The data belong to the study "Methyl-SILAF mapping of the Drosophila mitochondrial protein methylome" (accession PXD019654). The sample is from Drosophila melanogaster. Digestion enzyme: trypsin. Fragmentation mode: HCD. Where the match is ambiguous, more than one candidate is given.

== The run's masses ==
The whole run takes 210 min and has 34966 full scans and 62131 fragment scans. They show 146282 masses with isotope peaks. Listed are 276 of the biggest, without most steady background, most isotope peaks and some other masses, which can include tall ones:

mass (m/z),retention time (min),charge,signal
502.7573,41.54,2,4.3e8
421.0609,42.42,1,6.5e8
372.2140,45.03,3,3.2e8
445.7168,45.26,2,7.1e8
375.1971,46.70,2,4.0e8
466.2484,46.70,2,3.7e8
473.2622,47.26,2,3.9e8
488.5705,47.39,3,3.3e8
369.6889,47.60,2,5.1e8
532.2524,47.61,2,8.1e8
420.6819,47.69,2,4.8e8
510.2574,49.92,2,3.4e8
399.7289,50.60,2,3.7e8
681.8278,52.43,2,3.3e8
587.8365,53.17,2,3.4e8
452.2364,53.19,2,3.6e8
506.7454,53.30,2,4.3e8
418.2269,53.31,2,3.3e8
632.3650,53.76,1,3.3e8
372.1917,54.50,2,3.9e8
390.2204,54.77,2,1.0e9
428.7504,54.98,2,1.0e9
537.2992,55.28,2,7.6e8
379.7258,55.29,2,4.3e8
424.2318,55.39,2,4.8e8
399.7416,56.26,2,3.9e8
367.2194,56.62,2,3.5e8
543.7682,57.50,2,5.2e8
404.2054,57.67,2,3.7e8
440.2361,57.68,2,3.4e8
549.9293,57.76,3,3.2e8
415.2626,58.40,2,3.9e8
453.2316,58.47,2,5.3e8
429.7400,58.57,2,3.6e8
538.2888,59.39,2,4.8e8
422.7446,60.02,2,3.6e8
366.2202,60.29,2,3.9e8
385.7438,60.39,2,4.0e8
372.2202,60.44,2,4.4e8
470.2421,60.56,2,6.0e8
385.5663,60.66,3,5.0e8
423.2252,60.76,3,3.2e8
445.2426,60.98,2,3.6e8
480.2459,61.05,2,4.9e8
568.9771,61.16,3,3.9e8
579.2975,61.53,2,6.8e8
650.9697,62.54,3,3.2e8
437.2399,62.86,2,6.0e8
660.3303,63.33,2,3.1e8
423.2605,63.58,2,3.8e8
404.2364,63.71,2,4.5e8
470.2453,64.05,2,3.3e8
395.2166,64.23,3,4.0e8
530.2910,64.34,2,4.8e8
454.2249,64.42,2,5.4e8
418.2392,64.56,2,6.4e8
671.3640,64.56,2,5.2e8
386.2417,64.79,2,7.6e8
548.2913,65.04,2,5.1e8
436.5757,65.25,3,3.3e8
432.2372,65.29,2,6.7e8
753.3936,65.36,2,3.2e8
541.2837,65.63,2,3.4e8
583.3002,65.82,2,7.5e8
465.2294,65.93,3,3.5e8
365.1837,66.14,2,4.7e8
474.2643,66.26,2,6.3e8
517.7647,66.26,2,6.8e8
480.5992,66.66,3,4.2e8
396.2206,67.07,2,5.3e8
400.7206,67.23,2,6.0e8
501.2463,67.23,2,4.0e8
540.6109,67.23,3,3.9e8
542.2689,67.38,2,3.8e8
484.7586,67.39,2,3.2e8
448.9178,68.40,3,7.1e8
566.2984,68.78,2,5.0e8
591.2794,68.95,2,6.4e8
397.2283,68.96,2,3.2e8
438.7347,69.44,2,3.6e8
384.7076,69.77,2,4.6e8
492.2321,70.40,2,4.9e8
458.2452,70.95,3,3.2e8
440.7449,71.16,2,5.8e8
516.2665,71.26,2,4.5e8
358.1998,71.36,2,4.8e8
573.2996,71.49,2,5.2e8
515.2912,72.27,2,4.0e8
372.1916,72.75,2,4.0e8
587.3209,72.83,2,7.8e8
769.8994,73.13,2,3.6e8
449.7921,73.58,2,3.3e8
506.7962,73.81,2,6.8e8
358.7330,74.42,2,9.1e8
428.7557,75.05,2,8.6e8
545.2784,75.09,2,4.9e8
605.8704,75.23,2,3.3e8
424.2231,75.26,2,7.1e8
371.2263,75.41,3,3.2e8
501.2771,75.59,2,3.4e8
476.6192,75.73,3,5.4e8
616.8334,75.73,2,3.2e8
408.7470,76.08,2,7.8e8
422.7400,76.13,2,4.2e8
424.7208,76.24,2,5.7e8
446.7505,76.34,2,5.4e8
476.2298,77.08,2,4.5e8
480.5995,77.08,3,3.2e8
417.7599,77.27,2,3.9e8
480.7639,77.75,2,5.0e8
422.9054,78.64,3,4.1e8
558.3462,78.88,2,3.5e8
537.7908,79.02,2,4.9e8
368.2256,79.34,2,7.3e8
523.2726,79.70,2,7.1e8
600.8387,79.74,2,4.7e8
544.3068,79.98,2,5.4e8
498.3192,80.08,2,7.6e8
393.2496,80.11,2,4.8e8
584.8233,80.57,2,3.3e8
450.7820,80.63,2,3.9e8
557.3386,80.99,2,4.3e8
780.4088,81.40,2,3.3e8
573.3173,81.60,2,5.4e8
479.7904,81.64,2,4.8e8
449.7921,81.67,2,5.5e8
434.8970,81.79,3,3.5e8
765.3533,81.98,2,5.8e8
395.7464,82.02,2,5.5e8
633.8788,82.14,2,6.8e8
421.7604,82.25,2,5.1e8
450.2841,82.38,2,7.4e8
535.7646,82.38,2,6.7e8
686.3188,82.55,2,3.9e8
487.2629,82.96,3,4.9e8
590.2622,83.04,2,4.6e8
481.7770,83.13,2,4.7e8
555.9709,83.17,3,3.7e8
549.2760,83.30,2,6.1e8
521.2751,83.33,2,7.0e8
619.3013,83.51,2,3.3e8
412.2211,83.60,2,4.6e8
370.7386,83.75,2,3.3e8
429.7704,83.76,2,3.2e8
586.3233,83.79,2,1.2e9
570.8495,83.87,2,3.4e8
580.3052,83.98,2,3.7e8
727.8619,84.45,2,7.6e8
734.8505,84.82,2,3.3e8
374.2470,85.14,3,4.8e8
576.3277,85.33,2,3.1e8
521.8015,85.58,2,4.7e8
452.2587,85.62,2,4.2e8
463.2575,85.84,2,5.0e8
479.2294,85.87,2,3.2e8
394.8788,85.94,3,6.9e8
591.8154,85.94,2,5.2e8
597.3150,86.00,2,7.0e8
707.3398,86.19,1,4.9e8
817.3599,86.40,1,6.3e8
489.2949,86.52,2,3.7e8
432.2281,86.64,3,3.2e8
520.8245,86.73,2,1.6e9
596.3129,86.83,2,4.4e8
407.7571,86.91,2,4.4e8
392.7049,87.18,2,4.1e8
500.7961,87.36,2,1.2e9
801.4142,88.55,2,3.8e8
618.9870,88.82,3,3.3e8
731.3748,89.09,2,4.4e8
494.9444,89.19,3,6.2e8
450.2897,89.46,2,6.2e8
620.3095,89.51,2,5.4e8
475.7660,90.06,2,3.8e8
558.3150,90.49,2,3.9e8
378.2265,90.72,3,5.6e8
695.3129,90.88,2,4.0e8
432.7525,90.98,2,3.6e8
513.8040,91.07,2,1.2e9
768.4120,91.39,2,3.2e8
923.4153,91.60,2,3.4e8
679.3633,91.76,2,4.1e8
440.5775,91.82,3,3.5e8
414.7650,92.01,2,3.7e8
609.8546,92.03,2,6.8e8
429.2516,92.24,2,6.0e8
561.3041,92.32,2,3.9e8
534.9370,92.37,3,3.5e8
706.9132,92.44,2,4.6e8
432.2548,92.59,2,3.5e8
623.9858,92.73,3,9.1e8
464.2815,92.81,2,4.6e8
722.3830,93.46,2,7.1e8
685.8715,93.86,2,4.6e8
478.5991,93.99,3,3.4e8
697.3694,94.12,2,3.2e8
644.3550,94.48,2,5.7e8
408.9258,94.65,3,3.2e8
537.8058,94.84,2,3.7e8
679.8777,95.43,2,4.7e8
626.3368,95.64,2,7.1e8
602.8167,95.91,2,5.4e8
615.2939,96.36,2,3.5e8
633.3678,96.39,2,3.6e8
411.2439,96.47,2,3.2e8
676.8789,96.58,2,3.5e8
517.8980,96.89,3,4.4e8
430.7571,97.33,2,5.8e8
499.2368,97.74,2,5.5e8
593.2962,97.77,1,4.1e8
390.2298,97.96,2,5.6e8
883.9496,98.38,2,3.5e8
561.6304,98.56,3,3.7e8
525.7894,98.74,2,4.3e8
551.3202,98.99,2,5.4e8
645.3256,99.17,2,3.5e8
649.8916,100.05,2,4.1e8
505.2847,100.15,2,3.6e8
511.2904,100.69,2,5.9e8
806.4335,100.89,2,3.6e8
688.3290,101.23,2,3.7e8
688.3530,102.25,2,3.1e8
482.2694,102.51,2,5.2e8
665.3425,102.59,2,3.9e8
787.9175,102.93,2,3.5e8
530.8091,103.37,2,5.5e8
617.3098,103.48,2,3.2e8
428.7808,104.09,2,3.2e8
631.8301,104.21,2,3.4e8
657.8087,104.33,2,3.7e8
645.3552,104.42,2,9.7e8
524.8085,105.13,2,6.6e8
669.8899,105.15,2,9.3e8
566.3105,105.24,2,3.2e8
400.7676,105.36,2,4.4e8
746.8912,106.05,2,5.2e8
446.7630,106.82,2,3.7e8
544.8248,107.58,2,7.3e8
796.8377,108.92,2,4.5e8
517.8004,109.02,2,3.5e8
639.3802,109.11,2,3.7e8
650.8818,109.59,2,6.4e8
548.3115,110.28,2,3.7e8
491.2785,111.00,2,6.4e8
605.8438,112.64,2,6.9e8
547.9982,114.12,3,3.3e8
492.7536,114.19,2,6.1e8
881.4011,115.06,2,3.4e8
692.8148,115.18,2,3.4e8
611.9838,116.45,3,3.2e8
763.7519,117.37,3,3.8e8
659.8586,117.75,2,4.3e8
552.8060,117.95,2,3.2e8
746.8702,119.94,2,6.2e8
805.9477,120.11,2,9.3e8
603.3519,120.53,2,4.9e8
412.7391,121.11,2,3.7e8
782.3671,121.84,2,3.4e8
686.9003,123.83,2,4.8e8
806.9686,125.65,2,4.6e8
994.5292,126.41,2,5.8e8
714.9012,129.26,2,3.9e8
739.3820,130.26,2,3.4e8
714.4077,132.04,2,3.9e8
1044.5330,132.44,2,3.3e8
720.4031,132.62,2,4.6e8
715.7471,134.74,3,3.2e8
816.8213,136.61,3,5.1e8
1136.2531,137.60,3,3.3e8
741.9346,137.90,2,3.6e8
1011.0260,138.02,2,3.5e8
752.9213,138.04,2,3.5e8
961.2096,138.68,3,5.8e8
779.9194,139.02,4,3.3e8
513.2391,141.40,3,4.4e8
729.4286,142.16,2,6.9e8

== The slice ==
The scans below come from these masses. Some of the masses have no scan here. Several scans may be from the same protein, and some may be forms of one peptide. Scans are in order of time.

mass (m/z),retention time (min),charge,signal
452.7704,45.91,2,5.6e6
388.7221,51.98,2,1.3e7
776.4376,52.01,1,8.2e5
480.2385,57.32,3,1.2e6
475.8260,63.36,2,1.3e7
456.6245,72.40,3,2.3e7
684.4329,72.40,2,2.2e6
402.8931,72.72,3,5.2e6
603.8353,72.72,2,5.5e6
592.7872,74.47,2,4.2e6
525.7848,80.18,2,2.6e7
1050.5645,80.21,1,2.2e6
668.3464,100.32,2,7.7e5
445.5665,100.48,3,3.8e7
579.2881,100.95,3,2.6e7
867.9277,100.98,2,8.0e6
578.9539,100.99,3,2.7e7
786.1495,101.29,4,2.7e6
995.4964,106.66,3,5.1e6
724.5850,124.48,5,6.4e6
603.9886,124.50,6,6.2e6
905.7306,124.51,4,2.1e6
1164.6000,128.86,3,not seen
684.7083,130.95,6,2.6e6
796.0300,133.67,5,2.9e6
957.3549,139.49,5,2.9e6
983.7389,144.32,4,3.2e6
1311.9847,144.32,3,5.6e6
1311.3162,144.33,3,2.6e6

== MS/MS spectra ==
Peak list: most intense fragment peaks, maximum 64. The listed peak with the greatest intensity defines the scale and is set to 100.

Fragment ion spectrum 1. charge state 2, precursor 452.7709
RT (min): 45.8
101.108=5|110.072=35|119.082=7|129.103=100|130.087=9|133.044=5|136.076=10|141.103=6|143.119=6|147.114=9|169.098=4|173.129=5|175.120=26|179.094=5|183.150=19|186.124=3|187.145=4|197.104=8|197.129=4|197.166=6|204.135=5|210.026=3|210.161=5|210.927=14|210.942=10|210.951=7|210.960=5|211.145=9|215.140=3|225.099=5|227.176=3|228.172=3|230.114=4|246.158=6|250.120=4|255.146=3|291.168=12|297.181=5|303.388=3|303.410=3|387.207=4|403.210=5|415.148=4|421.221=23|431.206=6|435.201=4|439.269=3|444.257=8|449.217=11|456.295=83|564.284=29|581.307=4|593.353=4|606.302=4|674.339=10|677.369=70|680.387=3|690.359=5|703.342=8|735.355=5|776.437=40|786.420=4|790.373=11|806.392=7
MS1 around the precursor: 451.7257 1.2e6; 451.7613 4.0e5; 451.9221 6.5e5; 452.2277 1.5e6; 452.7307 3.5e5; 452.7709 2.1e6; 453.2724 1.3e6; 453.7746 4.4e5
Peptide candidates:
1. KVILC(+57.02)SGK (firm, 99%)
From: Probable 2-oxoadipate dehydrogenase complex component E1 homolog (Oadh, Q9VA02)
Matched peaks: {"147.114": "y1", "204.135": "y2", "291.168": "y3", "564.284": "y5", "677.369": "y6", "776.437": "y7", "228.172": "b2", "129.103": "y1-H2O", "130.087": "y1-NH3", "186.124": "y2-H2O", "210.161": "b2-H2O", "211.145": "b2-NH3", "101.108": "a1", "444.257": "prec-NH3²⁺", "387.207": "int(ILC(+57.02))", "133.044": "C(cam) immonium"}

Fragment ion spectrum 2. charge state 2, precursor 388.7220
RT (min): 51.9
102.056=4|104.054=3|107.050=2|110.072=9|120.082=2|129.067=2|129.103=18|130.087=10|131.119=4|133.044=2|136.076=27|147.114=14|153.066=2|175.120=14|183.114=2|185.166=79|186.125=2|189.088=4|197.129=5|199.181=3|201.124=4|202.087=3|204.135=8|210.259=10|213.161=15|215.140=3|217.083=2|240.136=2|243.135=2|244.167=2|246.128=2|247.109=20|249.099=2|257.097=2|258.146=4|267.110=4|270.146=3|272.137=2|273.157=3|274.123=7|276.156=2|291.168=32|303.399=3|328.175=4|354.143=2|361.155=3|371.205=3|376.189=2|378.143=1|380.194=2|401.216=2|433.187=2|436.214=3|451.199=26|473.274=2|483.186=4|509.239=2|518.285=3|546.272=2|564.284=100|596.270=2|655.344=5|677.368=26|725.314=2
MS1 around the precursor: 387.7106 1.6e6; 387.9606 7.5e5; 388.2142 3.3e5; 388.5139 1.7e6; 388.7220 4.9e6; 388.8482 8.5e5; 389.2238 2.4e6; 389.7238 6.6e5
Relative to scan 1, this peptide measures about 128.10 Da lighter. Shared peaks include that scan's y1, y2, y3, y5 and y6.
Peptide candidates:
1. VILC(+57.02)SGK (firm, 99%)
From: Probable 2-oxoadipate dehydrogenase complex component E1 homolog (Oadh, Q9VA02)
Matched peaks: {"147.114": "y1", "204.135": "y2", "291.168": "y3", "451.199": "y4", "564.284": "y5", "677.368": "y6", "213.161": "b2", "129.103": "y1-H2O", "130.087": "y1-NH3", "186.125": "y2-H2O", "273.157": "y3-H2O", "433.187": "y4-H2O", "546.272": "y5-H2O", "185.166": "a2", "246.128": "int(LC(+57.02)-CO)", "274.123": "int(LC(+57.02))", "361.155": "int(LC(+57.02)S)", "133.044": "C(cam) immonium"}

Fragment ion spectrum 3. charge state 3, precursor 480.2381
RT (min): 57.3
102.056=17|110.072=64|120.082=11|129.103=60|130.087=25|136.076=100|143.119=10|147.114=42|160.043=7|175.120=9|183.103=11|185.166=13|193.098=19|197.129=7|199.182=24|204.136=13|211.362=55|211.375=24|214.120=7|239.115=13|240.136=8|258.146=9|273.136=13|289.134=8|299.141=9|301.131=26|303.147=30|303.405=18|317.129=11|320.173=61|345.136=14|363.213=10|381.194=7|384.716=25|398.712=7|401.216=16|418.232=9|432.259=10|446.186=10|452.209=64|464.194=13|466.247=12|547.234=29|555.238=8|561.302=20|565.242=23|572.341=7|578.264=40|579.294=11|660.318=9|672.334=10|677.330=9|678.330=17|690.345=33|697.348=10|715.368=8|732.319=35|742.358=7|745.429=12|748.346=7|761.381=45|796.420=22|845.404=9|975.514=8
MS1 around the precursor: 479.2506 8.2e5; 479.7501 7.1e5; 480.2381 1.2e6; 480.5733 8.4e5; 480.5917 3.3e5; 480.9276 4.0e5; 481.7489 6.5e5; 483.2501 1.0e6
Peptide candidates:
1. HYYTLAEEREK (firm, 99%)
From: Probable 2-oxoadipate dehydrogenase complex component E1 homolog (Oadh, Q9VA02)
Matched peaks: {"147.114": "y1", "432.259": "y3", "561.302": "y4", "690.345": "y5", "761.381": "y6", "381.194": "y6²⁺", "975.514": "y8", "301.131": "b2", "464.194": "b3", "565.242": "b4", "678.330": "b5", "129.103": "y1-H2O", "130.087": "y1-NH3", "258.146": "y2-H2O", "672.334": "y5-H2O", "446.186": "b3-H2O", "547.234": "b4-H2O", "660.318": "b5-H2O", "273.136": "a2", "102.056": "E immonium", "110.072": "H immonium", "136.076": "Y immonium"}

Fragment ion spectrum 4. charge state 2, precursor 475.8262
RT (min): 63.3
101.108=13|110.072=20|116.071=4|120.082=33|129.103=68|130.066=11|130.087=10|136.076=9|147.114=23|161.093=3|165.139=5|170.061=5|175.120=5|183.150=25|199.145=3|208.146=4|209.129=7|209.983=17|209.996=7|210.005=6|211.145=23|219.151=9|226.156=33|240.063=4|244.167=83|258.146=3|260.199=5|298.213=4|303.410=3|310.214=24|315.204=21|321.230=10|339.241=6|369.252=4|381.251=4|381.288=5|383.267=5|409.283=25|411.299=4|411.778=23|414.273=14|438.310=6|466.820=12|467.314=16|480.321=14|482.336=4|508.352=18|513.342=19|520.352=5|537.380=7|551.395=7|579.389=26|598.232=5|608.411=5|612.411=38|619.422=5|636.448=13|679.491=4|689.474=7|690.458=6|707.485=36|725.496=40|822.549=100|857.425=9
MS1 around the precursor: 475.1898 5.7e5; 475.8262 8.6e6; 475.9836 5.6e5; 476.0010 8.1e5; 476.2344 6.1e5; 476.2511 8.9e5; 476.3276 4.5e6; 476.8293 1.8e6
Peptide candidates:
1. KPLVVVAPK (firm, 99%)
From: Probable 2-oxoadipate dehydrogenase complex component E1 homolog (Oadh, Q9VA02)
Matched peaks: {"147.114": "y1", "244.167": "y2", "315.204": "y3", "414.273": "y4", "513.342": "y5", "612.411": "y6", "725.496": "y7", "822.549": "y8", "411.778": "y8²⁺", "226.156": "b2", "339.241": "b3", "438.310": "b4", "537.380": "b5", "636.448": "b6", "707.485": "b7", "129.103": "y1-H2O", "130.087": "y1-NH3", "208.146": "b2-H2O", "209.129": "b2-NH3", "321.230": "b3-H2O", "211.145": "b4-NH3²⁺", "520.352": "b5-NH3", "619.422": "b6-NH3", "310.214": "b6-NH3²⁺", "689.474": "b7-H2O", "690.458": "b7-NH3", "101.108": "a1", "679.491": "a7", "466.820": "prec-H2O²⁺", "467.314": "prec-NH3²⁺", "199.145": "int(VV)", "298.213": "int(VVV)", "369.252": "int(VVVA)", "409.283": "int(PLVV)", "411.299": "int(LVVV)", "508.352": "int(PLVVV)", "579.389": "int(PLVVVA)"}

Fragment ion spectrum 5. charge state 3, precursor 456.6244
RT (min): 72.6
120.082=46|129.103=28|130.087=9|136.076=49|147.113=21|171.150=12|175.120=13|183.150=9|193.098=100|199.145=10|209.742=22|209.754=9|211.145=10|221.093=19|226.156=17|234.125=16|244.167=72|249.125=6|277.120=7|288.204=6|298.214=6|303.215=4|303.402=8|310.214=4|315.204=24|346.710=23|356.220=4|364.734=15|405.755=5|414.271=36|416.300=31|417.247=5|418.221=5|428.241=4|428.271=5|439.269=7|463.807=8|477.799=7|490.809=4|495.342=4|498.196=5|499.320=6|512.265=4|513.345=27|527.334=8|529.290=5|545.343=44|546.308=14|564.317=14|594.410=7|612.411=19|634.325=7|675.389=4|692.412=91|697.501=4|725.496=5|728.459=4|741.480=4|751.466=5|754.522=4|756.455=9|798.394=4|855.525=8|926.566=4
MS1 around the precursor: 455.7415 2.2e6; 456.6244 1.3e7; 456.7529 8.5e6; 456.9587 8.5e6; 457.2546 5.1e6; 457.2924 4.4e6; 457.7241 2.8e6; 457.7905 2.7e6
Compared with scan 4, the neutral mass is about 417.21 Da heavier. The peaks in common include that scan's y1, y2, y3, y4, y5, y6 and y7. Shifted by that mass: scan 4's b3 to 756.455 (b6 here), b4 to 855.525 (b7 here).
Peptide candidates:
1. NFRKPLVVVAPK (firm, 99%)
From: Probable 2-oxoadipate dehydrogenase complex component E1 homolog (Oadh, Q9VA02)
Matched peaks: {"147.113": "y1", "244.167": "y2", "315.204": "y3", "414.271": "y4", "513.345": "y5", "612.411": "y6", "725.496": "y7", "418.221": "b3", "756.455": "b6", "855.525": "b7", "477.799": "b8²⁺", "527.334": "b9²⁺", "129.103": "y1-H2O", "130.087": "y1-NH3", "226.156": "y2-H2O", "529.290": "b4-NH3", "234.125": "a2", "728.459": "a6", "298.214": "int(VVV)", "310.214": "int(PLV)", "495.342": "int(RKPL)", "120.082": "F immonium"}

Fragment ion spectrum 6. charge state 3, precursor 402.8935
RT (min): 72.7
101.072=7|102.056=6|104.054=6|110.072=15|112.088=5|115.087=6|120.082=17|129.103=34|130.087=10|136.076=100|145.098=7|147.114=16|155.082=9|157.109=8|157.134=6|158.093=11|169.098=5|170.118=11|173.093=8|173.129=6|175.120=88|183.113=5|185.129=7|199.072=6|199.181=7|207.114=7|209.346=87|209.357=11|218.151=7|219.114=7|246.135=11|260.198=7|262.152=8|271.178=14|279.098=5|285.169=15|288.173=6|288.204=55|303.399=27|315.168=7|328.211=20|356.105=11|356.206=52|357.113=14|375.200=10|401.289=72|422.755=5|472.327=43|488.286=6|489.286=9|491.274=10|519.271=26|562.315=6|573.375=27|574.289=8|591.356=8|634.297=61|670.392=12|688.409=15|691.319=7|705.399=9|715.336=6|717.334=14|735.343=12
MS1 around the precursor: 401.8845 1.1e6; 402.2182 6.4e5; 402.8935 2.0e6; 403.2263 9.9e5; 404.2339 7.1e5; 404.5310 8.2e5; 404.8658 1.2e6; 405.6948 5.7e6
Peptide candidates:
1. RQAYDTAILR (firm, 99%)
From: Probable 2-oxoadipate dehydrogenase complex component E1 homolog (Oadh, Q9VA02)
Matched peaks: {"175.120": "y1", "288.204": "y2", "401.289": "y3", "472.327": "y4", "573.375": "y5", "688.409": "y6", "285.169": "b2", "356.206": "b3", "519.271": "b4", "634.297": "b5", "735.343": "b6", "157.109": "y1-H2O", "158.093": "y1-NH3", "271.178": "y2-NH3", "670.392": "y6-H2O", "717.334": "b6-H2O", "328.211": "a3", "491.274": "a4", "145.098": "int(TA-CO)", "155.082": "int(TA-H2O)", "157.134": "int(AI-CO)", "173.093": "int(TA)", "185.129": "int(AI)", "279.098": "int(YD)", "101.072": "Q immonium", "112.088": "R-NH3 immonium", "136.076": "Y immonium"}

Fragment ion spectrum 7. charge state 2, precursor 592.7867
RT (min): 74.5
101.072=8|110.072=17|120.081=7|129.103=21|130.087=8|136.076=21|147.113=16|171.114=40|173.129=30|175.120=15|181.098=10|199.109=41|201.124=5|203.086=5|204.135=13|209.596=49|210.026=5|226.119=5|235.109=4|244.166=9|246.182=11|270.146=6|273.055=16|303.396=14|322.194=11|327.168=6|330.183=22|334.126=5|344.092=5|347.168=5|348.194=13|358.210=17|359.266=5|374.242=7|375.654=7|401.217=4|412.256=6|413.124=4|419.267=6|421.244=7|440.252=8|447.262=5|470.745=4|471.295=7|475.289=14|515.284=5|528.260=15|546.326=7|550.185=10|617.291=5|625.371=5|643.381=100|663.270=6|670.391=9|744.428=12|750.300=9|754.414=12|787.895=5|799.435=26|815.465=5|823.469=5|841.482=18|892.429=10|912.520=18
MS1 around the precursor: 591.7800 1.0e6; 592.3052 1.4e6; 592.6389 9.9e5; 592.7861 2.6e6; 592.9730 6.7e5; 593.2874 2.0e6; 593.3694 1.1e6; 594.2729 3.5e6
Peptide candidates:
1. C(+39.99)EAPTPATGIGK (fair, 75%)
From: Probable 2-oxoadipate dehydrogenase complex component E1 homolog (Oadh, Q9VA02), if the peptide is right
Matched peaks: {"147.113": "y1", "204.135": "y2", "374.242": "y4", "475.289": "y5", "546.326": "y6", "643.381": "y7", "322.194": "y7²⁺", "744.428": "y8", "841.482": "y9", "421.244": "y9²⁺", "912.520": "y10", "273.055": "b2", "344.092": "b3", "129.103": "y1-H2O", "130.087": "y1-NH3", "625.371": "y7-H2O", "823.469": "y9-H2O", "270.146": "int(APT)", "327.168": "int(PATG)", "440.252": "int(PATGI)"}

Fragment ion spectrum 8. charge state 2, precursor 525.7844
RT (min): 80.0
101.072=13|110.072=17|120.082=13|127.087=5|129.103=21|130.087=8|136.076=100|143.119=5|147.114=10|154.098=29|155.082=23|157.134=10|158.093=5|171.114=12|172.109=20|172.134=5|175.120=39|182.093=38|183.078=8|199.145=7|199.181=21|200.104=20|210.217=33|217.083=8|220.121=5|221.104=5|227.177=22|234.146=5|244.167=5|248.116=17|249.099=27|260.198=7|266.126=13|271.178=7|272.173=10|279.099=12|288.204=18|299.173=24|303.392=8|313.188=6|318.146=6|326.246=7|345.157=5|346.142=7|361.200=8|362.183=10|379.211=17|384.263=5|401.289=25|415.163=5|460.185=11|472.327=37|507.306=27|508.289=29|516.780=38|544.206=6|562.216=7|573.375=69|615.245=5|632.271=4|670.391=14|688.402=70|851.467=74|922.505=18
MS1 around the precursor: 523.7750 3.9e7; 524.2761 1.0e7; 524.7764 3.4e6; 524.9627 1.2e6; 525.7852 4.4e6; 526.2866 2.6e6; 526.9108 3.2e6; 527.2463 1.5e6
Compared with scan 6, this peptide measures about 156.10 Da lighter. Recurring here: that scan's y1, y2, y3, y4, y5 and y6. Shifted by that mass: scan 6's b3 to 200.104 (b2 here).
Peptide candidates:
1. QAYDTAILR (firm, 99%)
From: Probable 2-oxoadipate dehydrogenase complex component E1 homolog (Oadh, Q9VA02)
Matched peaks: {"175.120": "y1", "288.204": "y2", "401.289": "y3", "472.327": "y4", "573.375": "y5", "688.402": "y6", "851.467": "y7", "922.505": "y8", "200.104": "b2", "158.093": "y1-NH3", "271.178": "y2-NH3", "384.263": "y3-NH3", "670.391": "y6-H2O", "182.093": "b2-H2O", "183.078": "b2-NH3", "345.157": "b3-H2O", "346.142": "b3-NH3", "460.185": "b4-H2O", "562.216": "b5-NH3", "632.271": "b6-H2O", "101.072": "a1", "172.109": "a2", "516.780": "prec-H2O²⁺", "199.181": "int(IL-CO)", "217.083": "int(DT)", "227.177": "int(IL)", "279.099": "int(YD)", "136.076": "Y immonium"}

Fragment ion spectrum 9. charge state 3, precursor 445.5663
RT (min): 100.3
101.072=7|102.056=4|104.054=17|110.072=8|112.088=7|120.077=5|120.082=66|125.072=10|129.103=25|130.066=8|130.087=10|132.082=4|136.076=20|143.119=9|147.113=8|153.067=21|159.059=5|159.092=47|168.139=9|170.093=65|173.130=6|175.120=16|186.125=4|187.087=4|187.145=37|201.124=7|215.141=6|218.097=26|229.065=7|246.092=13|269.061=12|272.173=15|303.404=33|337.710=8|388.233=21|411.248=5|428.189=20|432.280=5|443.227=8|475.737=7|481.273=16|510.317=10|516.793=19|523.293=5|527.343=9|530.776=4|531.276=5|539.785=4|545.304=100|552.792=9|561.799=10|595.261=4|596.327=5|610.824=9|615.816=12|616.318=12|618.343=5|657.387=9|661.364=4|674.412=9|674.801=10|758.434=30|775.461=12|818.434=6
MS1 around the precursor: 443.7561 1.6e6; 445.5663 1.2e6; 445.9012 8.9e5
Peptide candidates:
1. NMGAWTFVRPR (firm, 99%)
From: Probable 2-oxoadipate dehydrogenase complex component E1 homolog (Oadh, Q9VA02)
Matched peaks: {"175.120": "y1", "272.173": "y2", "527.343": "y4", "674.412": "y5", "337.710": "y5²⁺", "775.461": "y6", "388.233": "y6²⁺", "481.273": "y7²⁺", "516.793": "y8²⁺", "545.304": "y9²⁺", "610.824": "y10²⁺", "246.092": "b2", "411.248": "y3-NH3", "510.317": "y4-NH3", "657.387": "y5-NH3", "758.434": "y6-NH3", "229.065": "b2-NH3", "218.097": "a2", "104.054": "M immonium", "112.088": "R-NH3 immonium", "120.082": "F immonium", "159.092": "W immonium"}

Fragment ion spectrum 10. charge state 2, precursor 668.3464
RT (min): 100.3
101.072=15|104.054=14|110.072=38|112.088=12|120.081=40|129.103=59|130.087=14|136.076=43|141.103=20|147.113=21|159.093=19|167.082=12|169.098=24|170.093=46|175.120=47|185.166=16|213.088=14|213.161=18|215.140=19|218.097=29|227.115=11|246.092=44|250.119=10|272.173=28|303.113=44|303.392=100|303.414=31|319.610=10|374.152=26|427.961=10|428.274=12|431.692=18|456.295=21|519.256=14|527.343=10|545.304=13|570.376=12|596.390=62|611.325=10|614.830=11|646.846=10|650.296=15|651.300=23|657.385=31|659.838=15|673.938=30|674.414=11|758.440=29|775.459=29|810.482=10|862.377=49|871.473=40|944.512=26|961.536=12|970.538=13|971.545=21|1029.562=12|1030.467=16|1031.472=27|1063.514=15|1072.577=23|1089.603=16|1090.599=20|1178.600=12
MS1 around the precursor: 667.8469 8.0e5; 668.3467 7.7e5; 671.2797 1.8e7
Peptide candidates:
1. NMGAWTFVRPR at M+1 (firm, 99%)
From: Probable 2-oxoadipate dehydrogenase complex component E1 homolog (Oadh, Q9VA02)
Matched peaks: {"175.120": "y1", "272.173": "y2", "428.274": "y3", "527.343": "y4", "674.414": "y5", "775.459": "y6", "961.536": "y7", "1089.603": "y9", "545.304": "y9²⁺", "246.092": "b2", "303.113": "b3", "374.152": "b4", "1063.514": "b9", "657.385": "y5-NH3", "758.440": "y6-NH3", "944.512": "y7-NH3", "1072.577": "y9-NH3", "218.097": "a2", "104.054": "M immonium", "112.088": "R-NH3 immonium", "120.081": "F immonium", "159.093": "W immonium", "1090.599": "y9+i"}

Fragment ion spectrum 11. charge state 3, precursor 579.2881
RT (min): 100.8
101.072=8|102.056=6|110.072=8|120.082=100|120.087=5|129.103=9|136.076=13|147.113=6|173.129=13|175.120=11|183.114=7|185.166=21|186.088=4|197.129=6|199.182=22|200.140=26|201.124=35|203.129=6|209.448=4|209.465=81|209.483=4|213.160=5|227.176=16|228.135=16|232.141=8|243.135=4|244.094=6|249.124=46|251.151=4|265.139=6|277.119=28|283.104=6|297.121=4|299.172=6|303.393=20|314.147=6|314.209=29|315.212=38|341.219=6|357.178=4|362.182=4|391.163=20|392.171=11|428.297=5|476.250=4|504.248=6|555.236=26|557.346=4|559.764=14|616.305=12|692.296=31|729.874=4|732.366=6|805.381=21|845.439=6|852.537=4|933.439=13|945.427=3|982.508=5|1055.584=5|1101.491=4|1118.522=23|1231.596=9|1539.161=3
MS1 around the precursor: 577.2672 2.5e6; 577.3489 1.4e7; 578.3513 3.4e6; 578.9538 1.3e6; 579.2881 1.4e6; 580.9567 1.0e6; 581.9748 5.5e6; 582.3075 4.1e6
Peptide candidates:
1. FENLIGQQLHYC(+57.02)GR at M+1 (firm, 99%)
From: Probable 2-oxoadipate dehydrogenase complex component E1 homolog (Oadh, Q9VA02)
Matched peaks: {"175.120": "y1", "232.141": "y2", "392.171": "y3", "555.236": "y4", "692.296": "y5", "805.381": "y6", "933.439": "y7", "1118.522": "y9", "559.764": "y9²⁺", "1231.596": "y10", "616.305": "y10²⁺", "729.874": "y12²⁺", "277.119": "b2", "391.163": "b3", "504.248": "b4", "1101.491": "y9-NH3", "249.124": "a2", "476.250": "a4", "186.088": "int(GQ)", "199.182": "int(LI-CO)", "200.140": "int(NL-CO)", "227.176": "int(LI)", "228.135": "int(NL)", "244.094": "int(EN)", "251.151": "int(LH)", "299.172": "int(IGQ)", "314.147": "int(GQQ)", "341.219": "int(NLI)", "357.178": "int(ENL)", "101.072": "Q immonium", "102.056": "E immonium", "110.072": "H immonium", "120.082": "F immonium", "136.076": "Y immonium"}

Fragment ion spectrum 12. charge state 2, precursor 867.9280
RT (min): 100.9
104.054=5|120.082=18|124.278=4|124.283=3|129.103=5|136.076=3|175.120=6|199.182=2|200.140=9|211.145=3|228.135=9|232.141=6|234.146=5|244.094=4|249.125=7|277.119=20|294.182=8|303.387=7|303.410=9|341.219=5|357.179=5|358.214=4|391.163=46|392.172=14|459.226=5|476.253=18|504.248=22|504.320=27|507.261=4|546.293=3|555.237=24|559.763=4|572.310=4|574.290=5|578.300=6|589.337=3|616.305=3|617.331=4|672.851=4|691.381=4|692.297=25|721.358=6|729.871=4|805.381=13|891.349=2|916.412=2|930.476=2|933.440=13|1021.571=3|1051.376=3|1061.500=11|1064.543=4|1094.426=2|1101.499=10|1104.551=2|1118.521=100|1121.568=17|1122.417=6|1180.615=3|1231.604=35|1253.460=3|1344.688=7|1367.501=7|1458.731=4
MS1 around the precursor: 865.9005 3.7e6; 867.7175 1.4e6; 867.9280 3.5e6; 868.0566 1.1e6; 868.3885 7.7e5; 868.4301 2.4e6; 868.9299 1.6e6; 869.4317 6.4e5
Peptide candidates:
1. FENLIGQQLHYC(+57.02)GR (firm, 99%)
From: Probable 2-oxoadipate dehydrogenase complex component E1 homolog (Oadh, Q9VA02)
Matched peaks: {"175.120": "y1", "232.141": "y2", "392.172": "y3", "555.237": "y4", "692.297": "y5", "805.381": "y6", "933.440": "y7", "1061.500": "y8", "1118.521": "y9", "559.763": "y9²⁺", "1231.604": "y10", "616.305": "y10²⁺", "1344.688": "y11", "672.851": "y11²⁺", "1458.731": "y12", "729.871": "y12²⁺", "277.119": "b2", "391.163": "b3", "504.248": "b4", "617.331": "b5", "930.476": "b8", "1180.615": "b10", "916.412": "y7-NH3", "1101.499": "y9-NH3", "721.358": "y12-NH3²⁺", "249.125": "a2", "476.253": "a4", "589.337": "a5", "200.140": "int(NL-CO)", "228.135": "int(NL)", "244.094": "int(EN)", "341.219": "int(NLI)", "357.179": "int(ENL)", "120.082": "F immonium", "136.076": "Y immonium"}

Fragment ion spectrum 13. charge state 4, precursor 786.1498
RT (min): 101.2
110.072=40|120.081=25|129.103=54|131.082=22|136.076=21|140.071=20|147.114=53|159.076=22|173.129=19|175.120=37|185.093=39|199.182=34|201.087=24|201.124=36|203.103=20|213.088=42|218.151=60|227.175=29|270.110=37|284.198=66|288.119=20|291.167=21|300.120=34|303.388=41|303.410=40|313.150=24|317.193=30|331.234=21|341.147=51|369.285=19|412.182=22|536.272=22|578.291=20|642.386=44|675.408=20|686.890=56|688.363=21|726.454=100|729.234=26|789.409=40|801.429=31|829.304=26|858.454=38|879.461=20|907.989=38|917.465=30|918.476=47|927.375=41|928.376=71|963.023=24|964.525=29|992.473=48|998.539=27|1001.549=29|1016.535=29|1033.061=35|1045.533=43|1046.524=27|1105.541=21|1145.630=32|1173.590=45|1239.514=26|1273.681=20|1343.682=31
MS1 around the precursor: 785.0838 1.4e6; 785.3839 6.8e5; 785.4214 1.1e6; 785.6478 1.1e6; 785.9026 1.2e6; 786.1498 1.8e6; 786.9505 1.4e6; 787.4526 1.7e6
Peptide candidates:
1. ETSADGDSVNVHIVNPTTPAQYYHVLRR at M+2 (good, 85%)
From: Probable 2-oxoadipate dehydrogenase complex component E1 homolog (Oadh, Q9VA02)
Matched peaks: {"175.120": "y1", "801.429": "y13²⁺", "858.454": "y14²⁺", "907.989": "y15²⁺", "964.525": "y16²⁺", "1033.061": "y17²⁺", "879.461": "y23³⁺", "213.088": "b2-H2O", "300.120": "b3-H2O", "203.103": "a2", "110.072": "H immonium", "136.076": "Y immonium"}

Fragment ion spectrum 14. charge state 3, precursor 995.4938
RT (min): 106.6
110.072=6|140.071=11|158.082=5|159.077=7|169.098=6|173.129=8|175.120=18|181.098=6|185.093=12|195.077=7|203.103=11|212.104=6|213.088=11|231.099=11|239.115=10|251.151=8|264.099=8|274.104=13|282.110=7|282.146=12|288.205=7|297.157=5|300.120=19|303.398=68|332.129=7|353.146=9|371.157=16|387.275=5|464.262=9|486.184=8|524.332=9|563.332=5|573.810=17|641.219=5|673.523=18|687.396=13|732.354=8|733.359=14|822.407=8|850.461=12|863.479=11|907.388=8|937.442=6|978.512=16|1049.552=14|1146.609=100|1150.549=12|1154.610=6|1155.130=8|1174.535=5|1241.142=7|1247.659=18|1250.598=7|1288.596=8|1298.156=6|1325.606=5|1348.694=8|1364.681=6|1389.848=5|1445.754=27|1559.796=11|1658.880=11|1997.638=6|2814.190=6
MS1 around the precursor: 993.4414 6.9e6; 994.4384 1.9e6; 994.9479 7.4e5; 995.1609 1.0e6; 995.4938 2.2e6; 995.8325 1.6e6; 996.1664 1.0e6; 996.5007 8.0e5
Peptide candidates:
1. ETSADGDSVNVHIVNPTTPAQYYHVLR at M+1 (firm, 99%)
From: Probable 2-oxoadipate dehydrogenase complex component E1 homolog (Oadh, Q9VA02)
Matched peaks: {"175.120": "y1", "288.205": "y2", "387.275": "y3", "524.332": "y4", "687.396": "y5", "850.461": "y6", "978.512": "y7", "1049.552": "y8", "1146.609": "y9", "573.810": "y9²⁺", "1247.659": "y10", "1348.694": "y11", "1445.754": "y12", "1559.796": "y13", "1658.880": "y14", "1154.610": "y20²⁺", "1298.156": "y23²⁺", "231.099": "b2", "1325.606": "b13", "213.088": "b2-H2O", "300.120": "b3-H2O", "371.157": "b4-H2O", "486.184": "b5-H2O", "203.103": "a2", "159.077": "int(SA)", "169.098": "int(PA)", "212.104": "int(NP)", "251.151": "int(HI)", "274.104": "int(SAD)", "297.157": "int(PAQ)", "464.262": "int(NVHI)", "110.072": "H immonium"}

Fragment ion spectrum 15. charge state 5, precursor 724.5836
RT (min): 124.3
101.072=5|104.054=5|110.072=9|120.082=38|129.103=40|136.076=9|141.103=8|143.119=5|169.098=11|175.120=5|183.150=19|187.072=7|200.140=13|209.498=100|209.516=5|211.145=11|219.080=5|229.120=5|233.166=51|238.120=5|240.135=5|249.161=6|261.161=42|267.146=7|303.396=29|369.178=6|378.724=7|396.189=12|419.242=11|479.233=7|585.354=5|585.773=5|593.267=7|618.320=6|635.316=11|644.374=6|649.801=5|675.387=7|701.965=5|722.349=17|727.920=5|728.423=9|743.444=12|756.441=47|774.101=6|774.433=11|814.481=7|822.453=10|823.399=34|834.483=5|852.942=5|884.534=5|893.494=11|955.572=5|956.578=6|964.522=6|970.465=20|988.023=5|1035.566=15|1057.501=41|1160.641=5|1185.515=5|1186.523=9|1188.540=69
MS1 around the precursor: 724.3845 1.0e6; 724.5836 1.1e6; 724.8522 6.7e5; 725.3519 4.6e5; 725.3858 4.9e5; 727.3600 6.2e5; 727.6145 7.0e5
Peptide candidates:
1. LPAATSTHEDFQPGTLFHNVLGDTIAKPEQVRK at M+1 (good, 90%)
From: Probable 2-oxoadipate dehydrogenase complex component E1 homolog (Oadh, Q9VA02)
Matched peaks: {"756.441": "y6", "378.724": "y6²⁺", "884.534": "y7", "955.572": "y8", "585.354": "y10²⁺", "727.920": "y13²⁺", "834.483": "y15²⁺", "1160.641": "y21²⁺", "774.101": "y21³⁺", "211.145": "b2", "585.773": "b11²⁺", "649.801": "b12²⁺", "129.103": "y1-H2O", "183.150": "a2", "101.072": "Q immonium", "110.072": "H immonium", "120.082": "F immonium", "728.423": "y13²⁺+i", "774.433": "y21³⁺+i", "956.578": "y8+i"}

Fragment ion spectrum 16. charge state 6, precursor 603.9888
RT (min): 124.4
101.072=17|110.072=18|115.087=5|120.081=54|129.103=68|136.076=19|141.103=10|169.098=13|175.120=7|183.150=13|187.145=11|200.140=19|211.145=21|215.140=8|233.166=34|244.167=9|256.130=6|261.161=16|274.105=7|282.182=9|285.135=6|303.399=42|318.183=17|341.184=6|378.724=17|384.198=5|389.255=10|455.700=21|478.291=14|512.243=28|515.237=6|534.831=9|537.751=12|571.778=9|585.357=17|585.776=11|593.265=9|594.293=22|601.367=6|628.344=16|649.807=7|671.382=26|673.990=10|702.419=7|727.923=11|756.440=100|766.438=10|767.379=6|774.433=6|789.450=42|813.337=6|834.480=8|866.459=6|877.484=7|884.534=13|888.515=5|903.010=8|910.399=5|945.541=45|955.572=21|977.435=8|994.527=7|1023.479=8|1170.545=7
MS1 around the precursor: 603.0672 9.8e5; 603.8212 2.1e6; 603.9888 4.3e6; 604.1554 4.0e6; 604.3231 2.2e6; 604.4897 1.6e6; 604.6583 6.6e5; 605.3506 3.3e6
Peptide candidates:
1. LPAATSTHEDFQPGTLFHNVLGDTIAKPEQVRK at M+1 (good, 90%)
From: Probable 2-oxoadipate dehydrogenase complex component E1 homolog (Oadh, Q9VA02)
Matched peaks: {"756.440": "y6", "378.724": "y6²⁺", "884.534": "y7", "955.572": "y8", "478.291": "y8²⁺", "534.831": "y9²⁺", "585.357": "y10²⁺", "671.382": "y12²⁺", "727.923": "y13²⁺", "834.480": "y15²⁺", "903.010": "y16²⁺", "211.145": "b2", "282.182": "b3", "1023.479": "b10", "512.243": "b10²⁺", "1170.545": "b11", "585.776": "b11²⁺", "649.807": "b12²⁺", "129.103": "y1-H2O", "183.150": "a2", "141.103": "int(PA-CO)", "169.098": "int(PA)", "187.145": "int(TL-CO)", "200.140": "int(AK)", "215.140": "int(TL)", "233.166": "int(LF-CO)", "256.130": "int(PGT)", "261.161": "int(LF)", "274.105": "int(GDT)", "285.135": "int(FH)", "341.184": "int(PAAT)", "101.072": "Q immonium", "110.072": "H immonium", "120.081": "F immonium"}

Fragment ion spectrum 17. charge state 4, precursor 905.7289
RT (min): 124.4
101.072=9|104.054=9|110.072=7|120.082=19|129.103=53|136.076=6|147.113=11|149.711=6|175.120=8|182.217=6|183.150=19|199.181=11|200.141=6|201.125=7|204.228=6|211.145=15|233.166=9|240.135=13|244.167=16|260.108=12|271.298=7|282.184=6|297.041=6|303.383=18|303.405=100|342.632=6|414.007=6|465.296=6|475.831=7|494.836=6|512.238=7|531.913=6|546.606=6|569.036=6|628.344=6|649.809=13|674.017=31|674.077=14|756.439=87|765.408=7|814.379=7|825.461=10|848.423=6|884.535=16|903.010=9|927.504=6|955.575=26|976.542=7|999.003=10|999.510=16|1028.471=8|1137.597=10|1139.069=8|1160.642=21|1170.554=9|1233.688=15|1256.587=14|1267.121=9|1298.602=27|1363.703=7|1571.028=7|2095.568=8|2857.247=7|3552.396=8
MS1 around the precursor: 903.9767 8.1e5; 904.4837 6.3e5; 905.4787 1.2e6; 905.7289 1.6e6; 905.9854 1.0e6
Peptide candidates:
1. LPAATSTHEDFQPGTLFHNVLGDTIAKPEQVRK at M+2 (good, 90%)
From: Probable 2-oxoadipate dehydrogenase complex component E1 homolog (Oadh, Q9VA02)
Matched peaks: {"147.113": "y1", "756.439": "y6", "884.535": "y7", "955.575": "y8", "903.010": "y16²⁺", "976.542": "y17²⁺", "1160.642": "y21²⁺", "211.145": "b2", "282.184": "b3", "512.238": "b10²⁺", "1170.554": "b11", "1298.602": "b12", "649.809": "b12²⁺", "1139.069": "b21²⁺", "129.103": "y1-H2O", "825.461": "y15-H2O²⁺", "1267.121": "b24-NH3²⁺", "183.150": "a2", "240.135": "int(PAA)", "101.072": "Q immonium", "110.072": "H immonium", "120.082": "F immonium"}

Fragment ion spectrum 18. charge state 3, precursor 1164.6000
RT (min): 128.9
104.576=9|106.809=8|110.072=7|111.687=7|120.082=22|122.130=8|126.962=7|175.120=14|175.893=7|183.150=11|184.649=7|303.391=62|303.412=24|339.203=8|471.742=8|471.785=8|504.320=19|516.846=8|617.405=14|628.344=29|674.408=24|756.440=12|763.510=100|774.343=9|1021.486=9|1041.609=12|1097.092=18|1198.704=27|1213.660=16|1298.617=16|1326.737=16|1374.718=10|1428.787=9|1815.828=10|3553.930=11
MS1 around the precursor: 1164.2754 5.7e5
Peptide candidates:
1. LPAATSTHEDFQPGTLFHN(+0.98)VLGDTIAKPEQVR at M+1 (tentative, 60%)
From: Probable 2-oxoadipate dehydrogenase complex component E1 homolog (Oadh, Q9VA02), if the peptide is right
Matched peaks: {"175.120": "y1", "628.344": "y5", "756.440": "y6", "1041.609": "y9", "1213.660": "y11", "1326.737": "y12", "1097.092": "y20²⁺", "1298.617": "b12", "183.150": "a2", "110.072": "H immonium", "120.082": "F immonium"}

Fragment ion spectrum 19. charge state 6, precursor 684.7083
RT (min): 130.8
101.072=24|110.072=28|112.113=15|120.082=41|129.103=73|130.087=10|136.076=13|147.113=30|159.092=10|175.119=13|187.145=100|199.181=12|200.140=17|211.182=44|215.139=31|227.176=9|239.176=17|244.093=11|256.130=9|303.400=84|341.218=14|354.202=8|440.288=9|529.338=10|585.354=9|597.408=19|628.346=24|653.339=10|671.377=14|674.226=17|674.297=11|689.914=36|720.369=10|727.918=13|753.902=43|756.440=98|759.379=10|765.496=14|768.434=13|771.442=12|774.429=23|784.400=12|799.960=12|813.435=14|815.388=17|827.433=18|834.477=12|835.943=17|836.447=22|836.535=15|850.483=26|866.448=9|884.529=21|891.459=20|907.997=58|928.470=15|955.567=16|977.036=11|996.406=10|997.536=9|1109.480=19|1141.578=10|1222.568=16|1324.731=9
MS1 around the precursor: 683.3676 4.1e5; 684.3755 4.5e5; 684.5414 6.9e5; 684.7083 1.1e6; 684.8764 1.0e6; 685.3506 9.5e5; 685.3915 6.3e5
Peptide candidates:
1. TLLRLPAATSTHEDFQPGTLFHNVLGDTIAKPEQVRK at M+2 (good, 85%)
2. TLLRLPAATSTHEDFQPGTLFHN(+0.98)VLGDTIAKPEQVRK at M+1 (speculative, 5%)
From: Probable 2-oxoadipate dehydrogenase complex component E1 homolog (Oadh, Q9VA02)
Matched peaks under the best match: {"147.113": "y1", "756.440": "y6", "884.529": "y7", "955.567": "y8", "585.354": "y10²⁺", "671.377": "y12²⁺", "727.918": "y13²⁺", "834.477": "y15²⁺", "215.139": "b2", "597.408": "b5", "765.496": "b7", "836.535": "b8", "753.902": "b14²⁺", "827.433": "b15²⁺", "891.459": "b16²⁺", "129.103": "y1-H2O", "130.087": "y1-NH3", "1324.731": "y12-NH3", "187.145": "a2", "199.181": "int(LL-CO)", "200.140": "int(AK)", "227.176": "int(LL)", "256.130": "int(PGT)", "653.339": "int(PGTLFH)", "101.072": "Q immonium", "110.072": "H immonium", "120.082": "F immonium"}

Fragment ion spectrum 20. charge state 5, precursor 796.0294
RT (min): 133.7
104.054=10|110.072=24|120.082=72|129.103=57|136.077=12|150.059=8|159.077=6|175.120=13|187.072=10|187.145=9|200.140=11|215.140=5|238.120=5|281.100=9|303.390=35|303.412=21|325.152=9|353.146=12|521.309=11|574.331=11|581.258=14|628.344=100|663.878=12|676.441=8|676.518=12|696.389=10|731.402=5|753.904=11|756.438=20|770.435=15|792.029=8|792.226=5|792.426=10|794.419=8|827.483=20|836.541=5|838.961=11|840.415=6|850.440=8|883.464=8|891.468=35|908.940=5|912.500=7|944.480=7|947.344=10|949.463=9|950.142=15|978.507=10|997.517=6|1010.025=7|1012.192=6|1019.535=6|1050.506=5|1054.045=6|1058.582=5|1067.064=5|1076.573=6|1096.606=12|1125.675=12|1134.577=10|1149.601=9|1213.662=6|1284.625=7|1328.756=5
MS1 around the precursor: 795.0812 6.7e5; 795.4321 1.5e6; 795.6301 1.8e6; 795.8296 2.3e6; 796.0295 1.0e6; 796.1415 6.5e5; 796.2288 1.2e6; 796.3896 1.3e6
Peptide candidates:
1. TLLRLPAATSTHEDFQPGTLFHNVLGDTIAKPEQVR at M+3 (good, 90%)
From: Probable 2-oxoadipate dehydrogenase complex component E1 homolog (Oadh, Q9VA02)
Matched peaks: {"175.120": "y1", "628.344": "y5", "756.438": "y6", "827.483": "y7", "521.309": "y9²⁺", "1213.662": "y11", "663.878": "y12²⁺", "770.435": "y14²⁺", "838.961": "y15²⁺", "912.500": "y16²⁺", "1096.606": "y20²⁺", "731.402": "y20³⁺", "215.140": "b2", "836.541": "b8", "1125.675": "b11", "696.389": "b13²⁺", "753.904": "b14²⁺", "891.468": "b16²⁺", "1010.025": "b19-H2O²⁺", "1067.064": "b20-NH3²⁺", "187.145": "a2", "792.029": "prec-NH3⁵⁺", "159.077": "int(GT)", "200.140": "int(AK)", "110.072": "H immonium", "120.082": "F immonium", "792.226": "prec-NH3⁵⁺+i", "792.426": "prec-NH3⁵⁺+2i"}

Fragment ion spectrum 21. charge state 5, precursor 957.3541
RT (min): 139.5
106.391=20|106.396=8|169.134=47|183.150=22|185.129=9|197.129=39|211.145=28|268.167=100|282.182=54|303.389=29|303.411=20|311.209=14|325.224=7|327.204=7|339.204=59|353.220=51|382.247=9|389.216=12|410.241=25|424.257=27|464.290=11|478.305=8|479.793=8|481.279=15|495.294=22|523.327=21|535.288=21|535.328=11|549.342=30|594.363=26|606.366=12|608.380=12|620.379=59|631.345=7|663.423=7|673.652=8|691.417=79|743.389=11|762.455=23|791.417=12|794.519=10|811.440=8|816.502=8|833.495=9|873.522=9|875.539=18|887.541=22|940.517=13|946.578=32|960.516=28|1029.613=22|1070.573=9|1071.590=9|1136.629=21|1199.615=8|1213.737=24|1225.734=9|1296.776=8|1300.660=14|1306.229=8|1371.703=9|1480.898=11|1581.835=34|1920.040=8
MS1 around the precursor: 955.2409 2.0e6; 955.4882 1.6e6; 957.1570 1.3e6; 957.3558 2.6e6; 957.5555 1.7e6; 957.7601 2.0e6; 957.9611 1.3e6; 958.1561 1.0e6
Peptide candidates: no confident match

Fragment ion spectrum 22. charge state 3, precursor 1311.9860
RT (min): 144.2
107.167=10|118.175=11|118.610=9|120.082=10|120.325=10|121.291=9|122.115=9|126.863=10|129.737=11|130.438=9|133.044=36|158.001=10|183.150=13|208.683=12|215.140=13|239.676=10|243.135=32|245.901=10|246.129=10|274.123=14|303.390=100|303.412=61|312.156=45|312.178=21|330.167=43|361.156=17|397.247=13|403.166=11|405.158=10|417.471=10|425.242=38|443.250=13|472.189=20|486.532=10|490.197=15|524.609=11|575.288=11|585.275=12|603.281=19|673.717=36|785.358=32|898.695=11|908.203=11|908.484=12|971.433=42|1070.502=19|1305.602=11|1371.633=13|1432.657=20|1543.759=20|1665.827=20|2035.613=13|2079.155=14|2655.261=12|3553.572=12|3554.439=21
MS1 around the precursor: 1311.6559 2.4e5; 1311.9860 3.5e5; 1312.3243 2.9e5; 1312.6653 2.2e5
Peptide candidates:
1. LESLC(+57.02)PFPIQELQAQLAQYGN(+0.98)VQSFVWSQEEHR at M+1 (speculative, 35%)
2. LESLC(+57.02)PFPIQ(+0.98)ELQAQLAQYGNVQSFVWSQEEHR at M+1 (speculative, 10%)
3. LESLC(+57.02)PFPIQELQAQ(+0.98)LAQYGNVQSFVWSQEEHR at M+1 (speculative, 10%)
4. LESLC(+57.02)PFPIQELQAQLAQ(+0.98)YGNVQSFVWSQEEHR at M+1 (speculative, 10%)
From: Probable 2-oxoadipate dehydrogenase complex component E1 homolog (Oadh, Q9VA02), if the peptide is right
Matched peaks under the best match: {"312.178": "y2", "785.358": "y6", "971.433": "y7", "1070.502": "y8", "1432.657": "y11", "1543.759": "y26²⁺", "1665.827": "y28²⁺", "243.135": "b2", "330.167": "b3", "443.250": "b4", "603.281": "b5", "312.156": "b3-H2O", "425.242": "b4-H2O", "585.275": "b5-H2O", "215.140": "a2", "575.288": "a5", "361.156": "int(SLC(+57.02))", "405.158": "int(C(+57.02)PF)", "490.197": "int(ESLC(+57.02))", "120.082": "F immonium", "133.044": "C(cam) immonium"}

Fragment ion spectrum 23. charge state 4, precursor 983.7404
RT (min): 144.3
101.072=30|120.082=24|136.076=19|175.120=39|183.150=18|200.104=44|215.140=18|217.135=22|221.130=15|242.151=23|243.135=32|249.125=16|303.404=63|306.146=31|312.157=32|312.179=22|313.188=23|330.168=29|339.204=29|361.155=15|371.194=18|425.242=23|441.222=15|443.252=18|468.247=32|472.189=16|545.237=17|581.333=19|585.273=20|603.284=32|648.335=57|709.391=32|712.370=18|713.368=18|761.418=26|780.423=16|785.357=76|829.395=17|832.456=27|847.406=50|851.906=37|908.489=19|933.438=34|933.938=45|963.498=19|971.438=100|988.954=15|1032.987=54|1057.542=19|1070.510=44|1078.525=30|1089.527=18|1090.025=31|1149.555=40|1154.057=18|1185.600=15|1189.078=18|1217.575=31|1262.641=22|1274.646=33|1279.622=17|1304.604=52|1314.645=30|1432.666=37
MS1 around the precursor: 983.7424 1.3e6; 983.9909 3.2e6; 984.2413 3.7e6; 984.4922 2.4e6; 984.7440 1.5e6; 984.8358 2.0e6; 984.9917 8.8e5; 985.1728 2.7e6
Peptide candidates:
1. LESLC(+57.02)PFPIQELQAQLAQYGNVQSFVWSQEEHR (firm, 99%)
From: Probable 2-oxoadipate dehydrogenase complex component E1 homolog (Oadh, Q9VA02)
Matched peaks: {"175.120": "y1", "312.179": "y2", "441.222": "y3", "785.357": "y6", "971.438": "y7", "1070.510": "y8", "1217.575": "y9", "1304.604": "y10", "1432.666": "y11", "851.906": "y14²⁺", "933.438": "y15²⁺", "1032.987": "y17²⁺", "1089.527": "y18²⁺", "1189.078": "y20²⁺", "243.135": "b2", "330.168": "b3", "443.252": "b4", "603.284": "b5", "847.406": "b7", "1057.542": "b9", "1185.600": "b10", "1314.645": "b11", "988.954": "y16-NH3²⁺", "312.157": "b3-H2O", "425.242": "b4-H2O", "585.273": "b5-H2O", "829.395": "b7-H2O", "215.140": "a2", "200.104": "int(QA)", "242.151": "int(IQ)", "313.188": "int(LQA)", "339.204": "int(PIQ)", "361.155": "int(SLC(+57.02))", "371.194": "int(IQE)", "468.247": "int(PIQE)", "581.333": "int(PIQEL)", "709.391": "int(PIQELQ)", "712.370": "int(PFPIQE)", "101.072": "Q immonium", "120.082": "F immonium", "136.076": "Y immonium", "933.938": "y15²⁺+i", "1090.025": "y18²⁺+i"}

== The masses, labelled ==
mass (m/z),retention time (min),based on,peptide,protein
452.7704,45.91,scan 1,KVILC(+57.02)SGK,Oadh
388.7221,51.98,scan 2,VILC(+57.02)SGK,Oadh
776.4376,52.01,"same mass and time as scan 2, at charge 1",VILC(+57.02)SGK,Oadh
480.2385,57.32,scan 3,HYYTLAEEREK,Oadh
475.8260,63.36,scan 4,KPLVVVAPK,Oadh
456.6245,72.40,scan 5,NFRKPLVVVAPK,Oadh
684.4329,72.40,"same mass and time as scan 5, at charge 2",NFRKPLVVVAPK,Oadh
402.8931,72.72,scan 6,RQAYDTAILR,Oadh
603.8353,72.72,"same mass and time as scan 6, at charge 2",RQAYDTAILR,Oadh
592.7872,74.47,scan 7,C(+39.99)EAPTPATGIGK (uncertain),"Oadh, if the peptide is right"
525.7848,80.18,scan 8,QAYDTAILR,Oadh
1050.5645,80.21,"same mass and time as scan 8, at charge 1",QAYDTAILR,Oadh
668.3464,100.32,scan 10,NMGAWTFVRPR at M+1,Oadh
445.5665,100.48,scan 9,NMGAWTFVRPR,Oadh
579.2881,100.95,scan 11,FENLIGQQLHYC(+57.02)GR at M+1,Oadh
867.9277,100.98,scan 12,FENLIGQQLHYC(+57.02)GR,Oadh
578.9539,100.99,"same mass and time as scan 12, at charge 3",FENLIGQQLHYC(+57.02)GR,Oadh
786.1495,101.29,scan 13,ETSADGDSVNVHIVNPTTPAQYYHVLRR at M+2,Oadh
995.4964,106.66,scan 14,ETSADGDSVNVHIVNPTTPAQYYHVLR at M+1,Oadh
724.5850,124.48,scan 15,LPAATSTHEDFQPGTLFHNVLGDTIAKPEQVRK at M+1,Oadh
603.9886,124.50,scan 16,LPAATSTHEDFQPGTLFHNVLGDTIAKPEQVRK at M+1,Oadh
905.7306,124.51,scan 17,LPAATSTHEDFQPGTLFHNVLGDTIAKPEQVRK at M+2,Oadh
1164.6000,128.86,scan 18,LPAATSTHEDFQPGTLFHN(+0.98)VLGDTIAKPEQVR at M+1 (uncertain),"Oadh, if the peptide is right"
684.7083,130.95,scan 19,TLLRLPAATSTHEDFQPGTLFHNVLGDTIAKPEQVRK at M+2,Oadh
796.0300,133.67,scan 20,TLLRLPAATSTHEDFQPGTLFHNVLGDTIAKPEQVR at M+3,Oadh
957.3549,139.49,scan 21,unassigned,-
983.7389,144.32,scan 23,LESLC(+57.02)PFPIQELQAQLAQYGNVQSFVWSQEEHR,Oadh
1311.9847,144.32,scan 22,LESLC(+57.02)PFPIQELQAQLAQYGN(+0.98)VQSFVWSQEEHR at M+1 (only a guess),"Oadh, if the peptide is right"
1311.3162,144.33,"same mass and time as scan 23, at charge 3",LESLC(+57.02)PFPIQELQAQLAQYGNVQSFVWSQEEHR,Oadh

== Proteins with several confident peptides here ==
- Scans 1, 2, 3, 4, 5, 6, 8, 9, 10, 11, 12, 13, 14, 15, 16, 17, 19, 20 and 23: 15 peptides of Probable 2-oxoadipate dehydrogenase complex component E1 homolog (Oadh, Q9VA02). These scans cover residues 725-752 and 757-891 of its 919 residues. Scans 7, 18 and 22 may belong here too.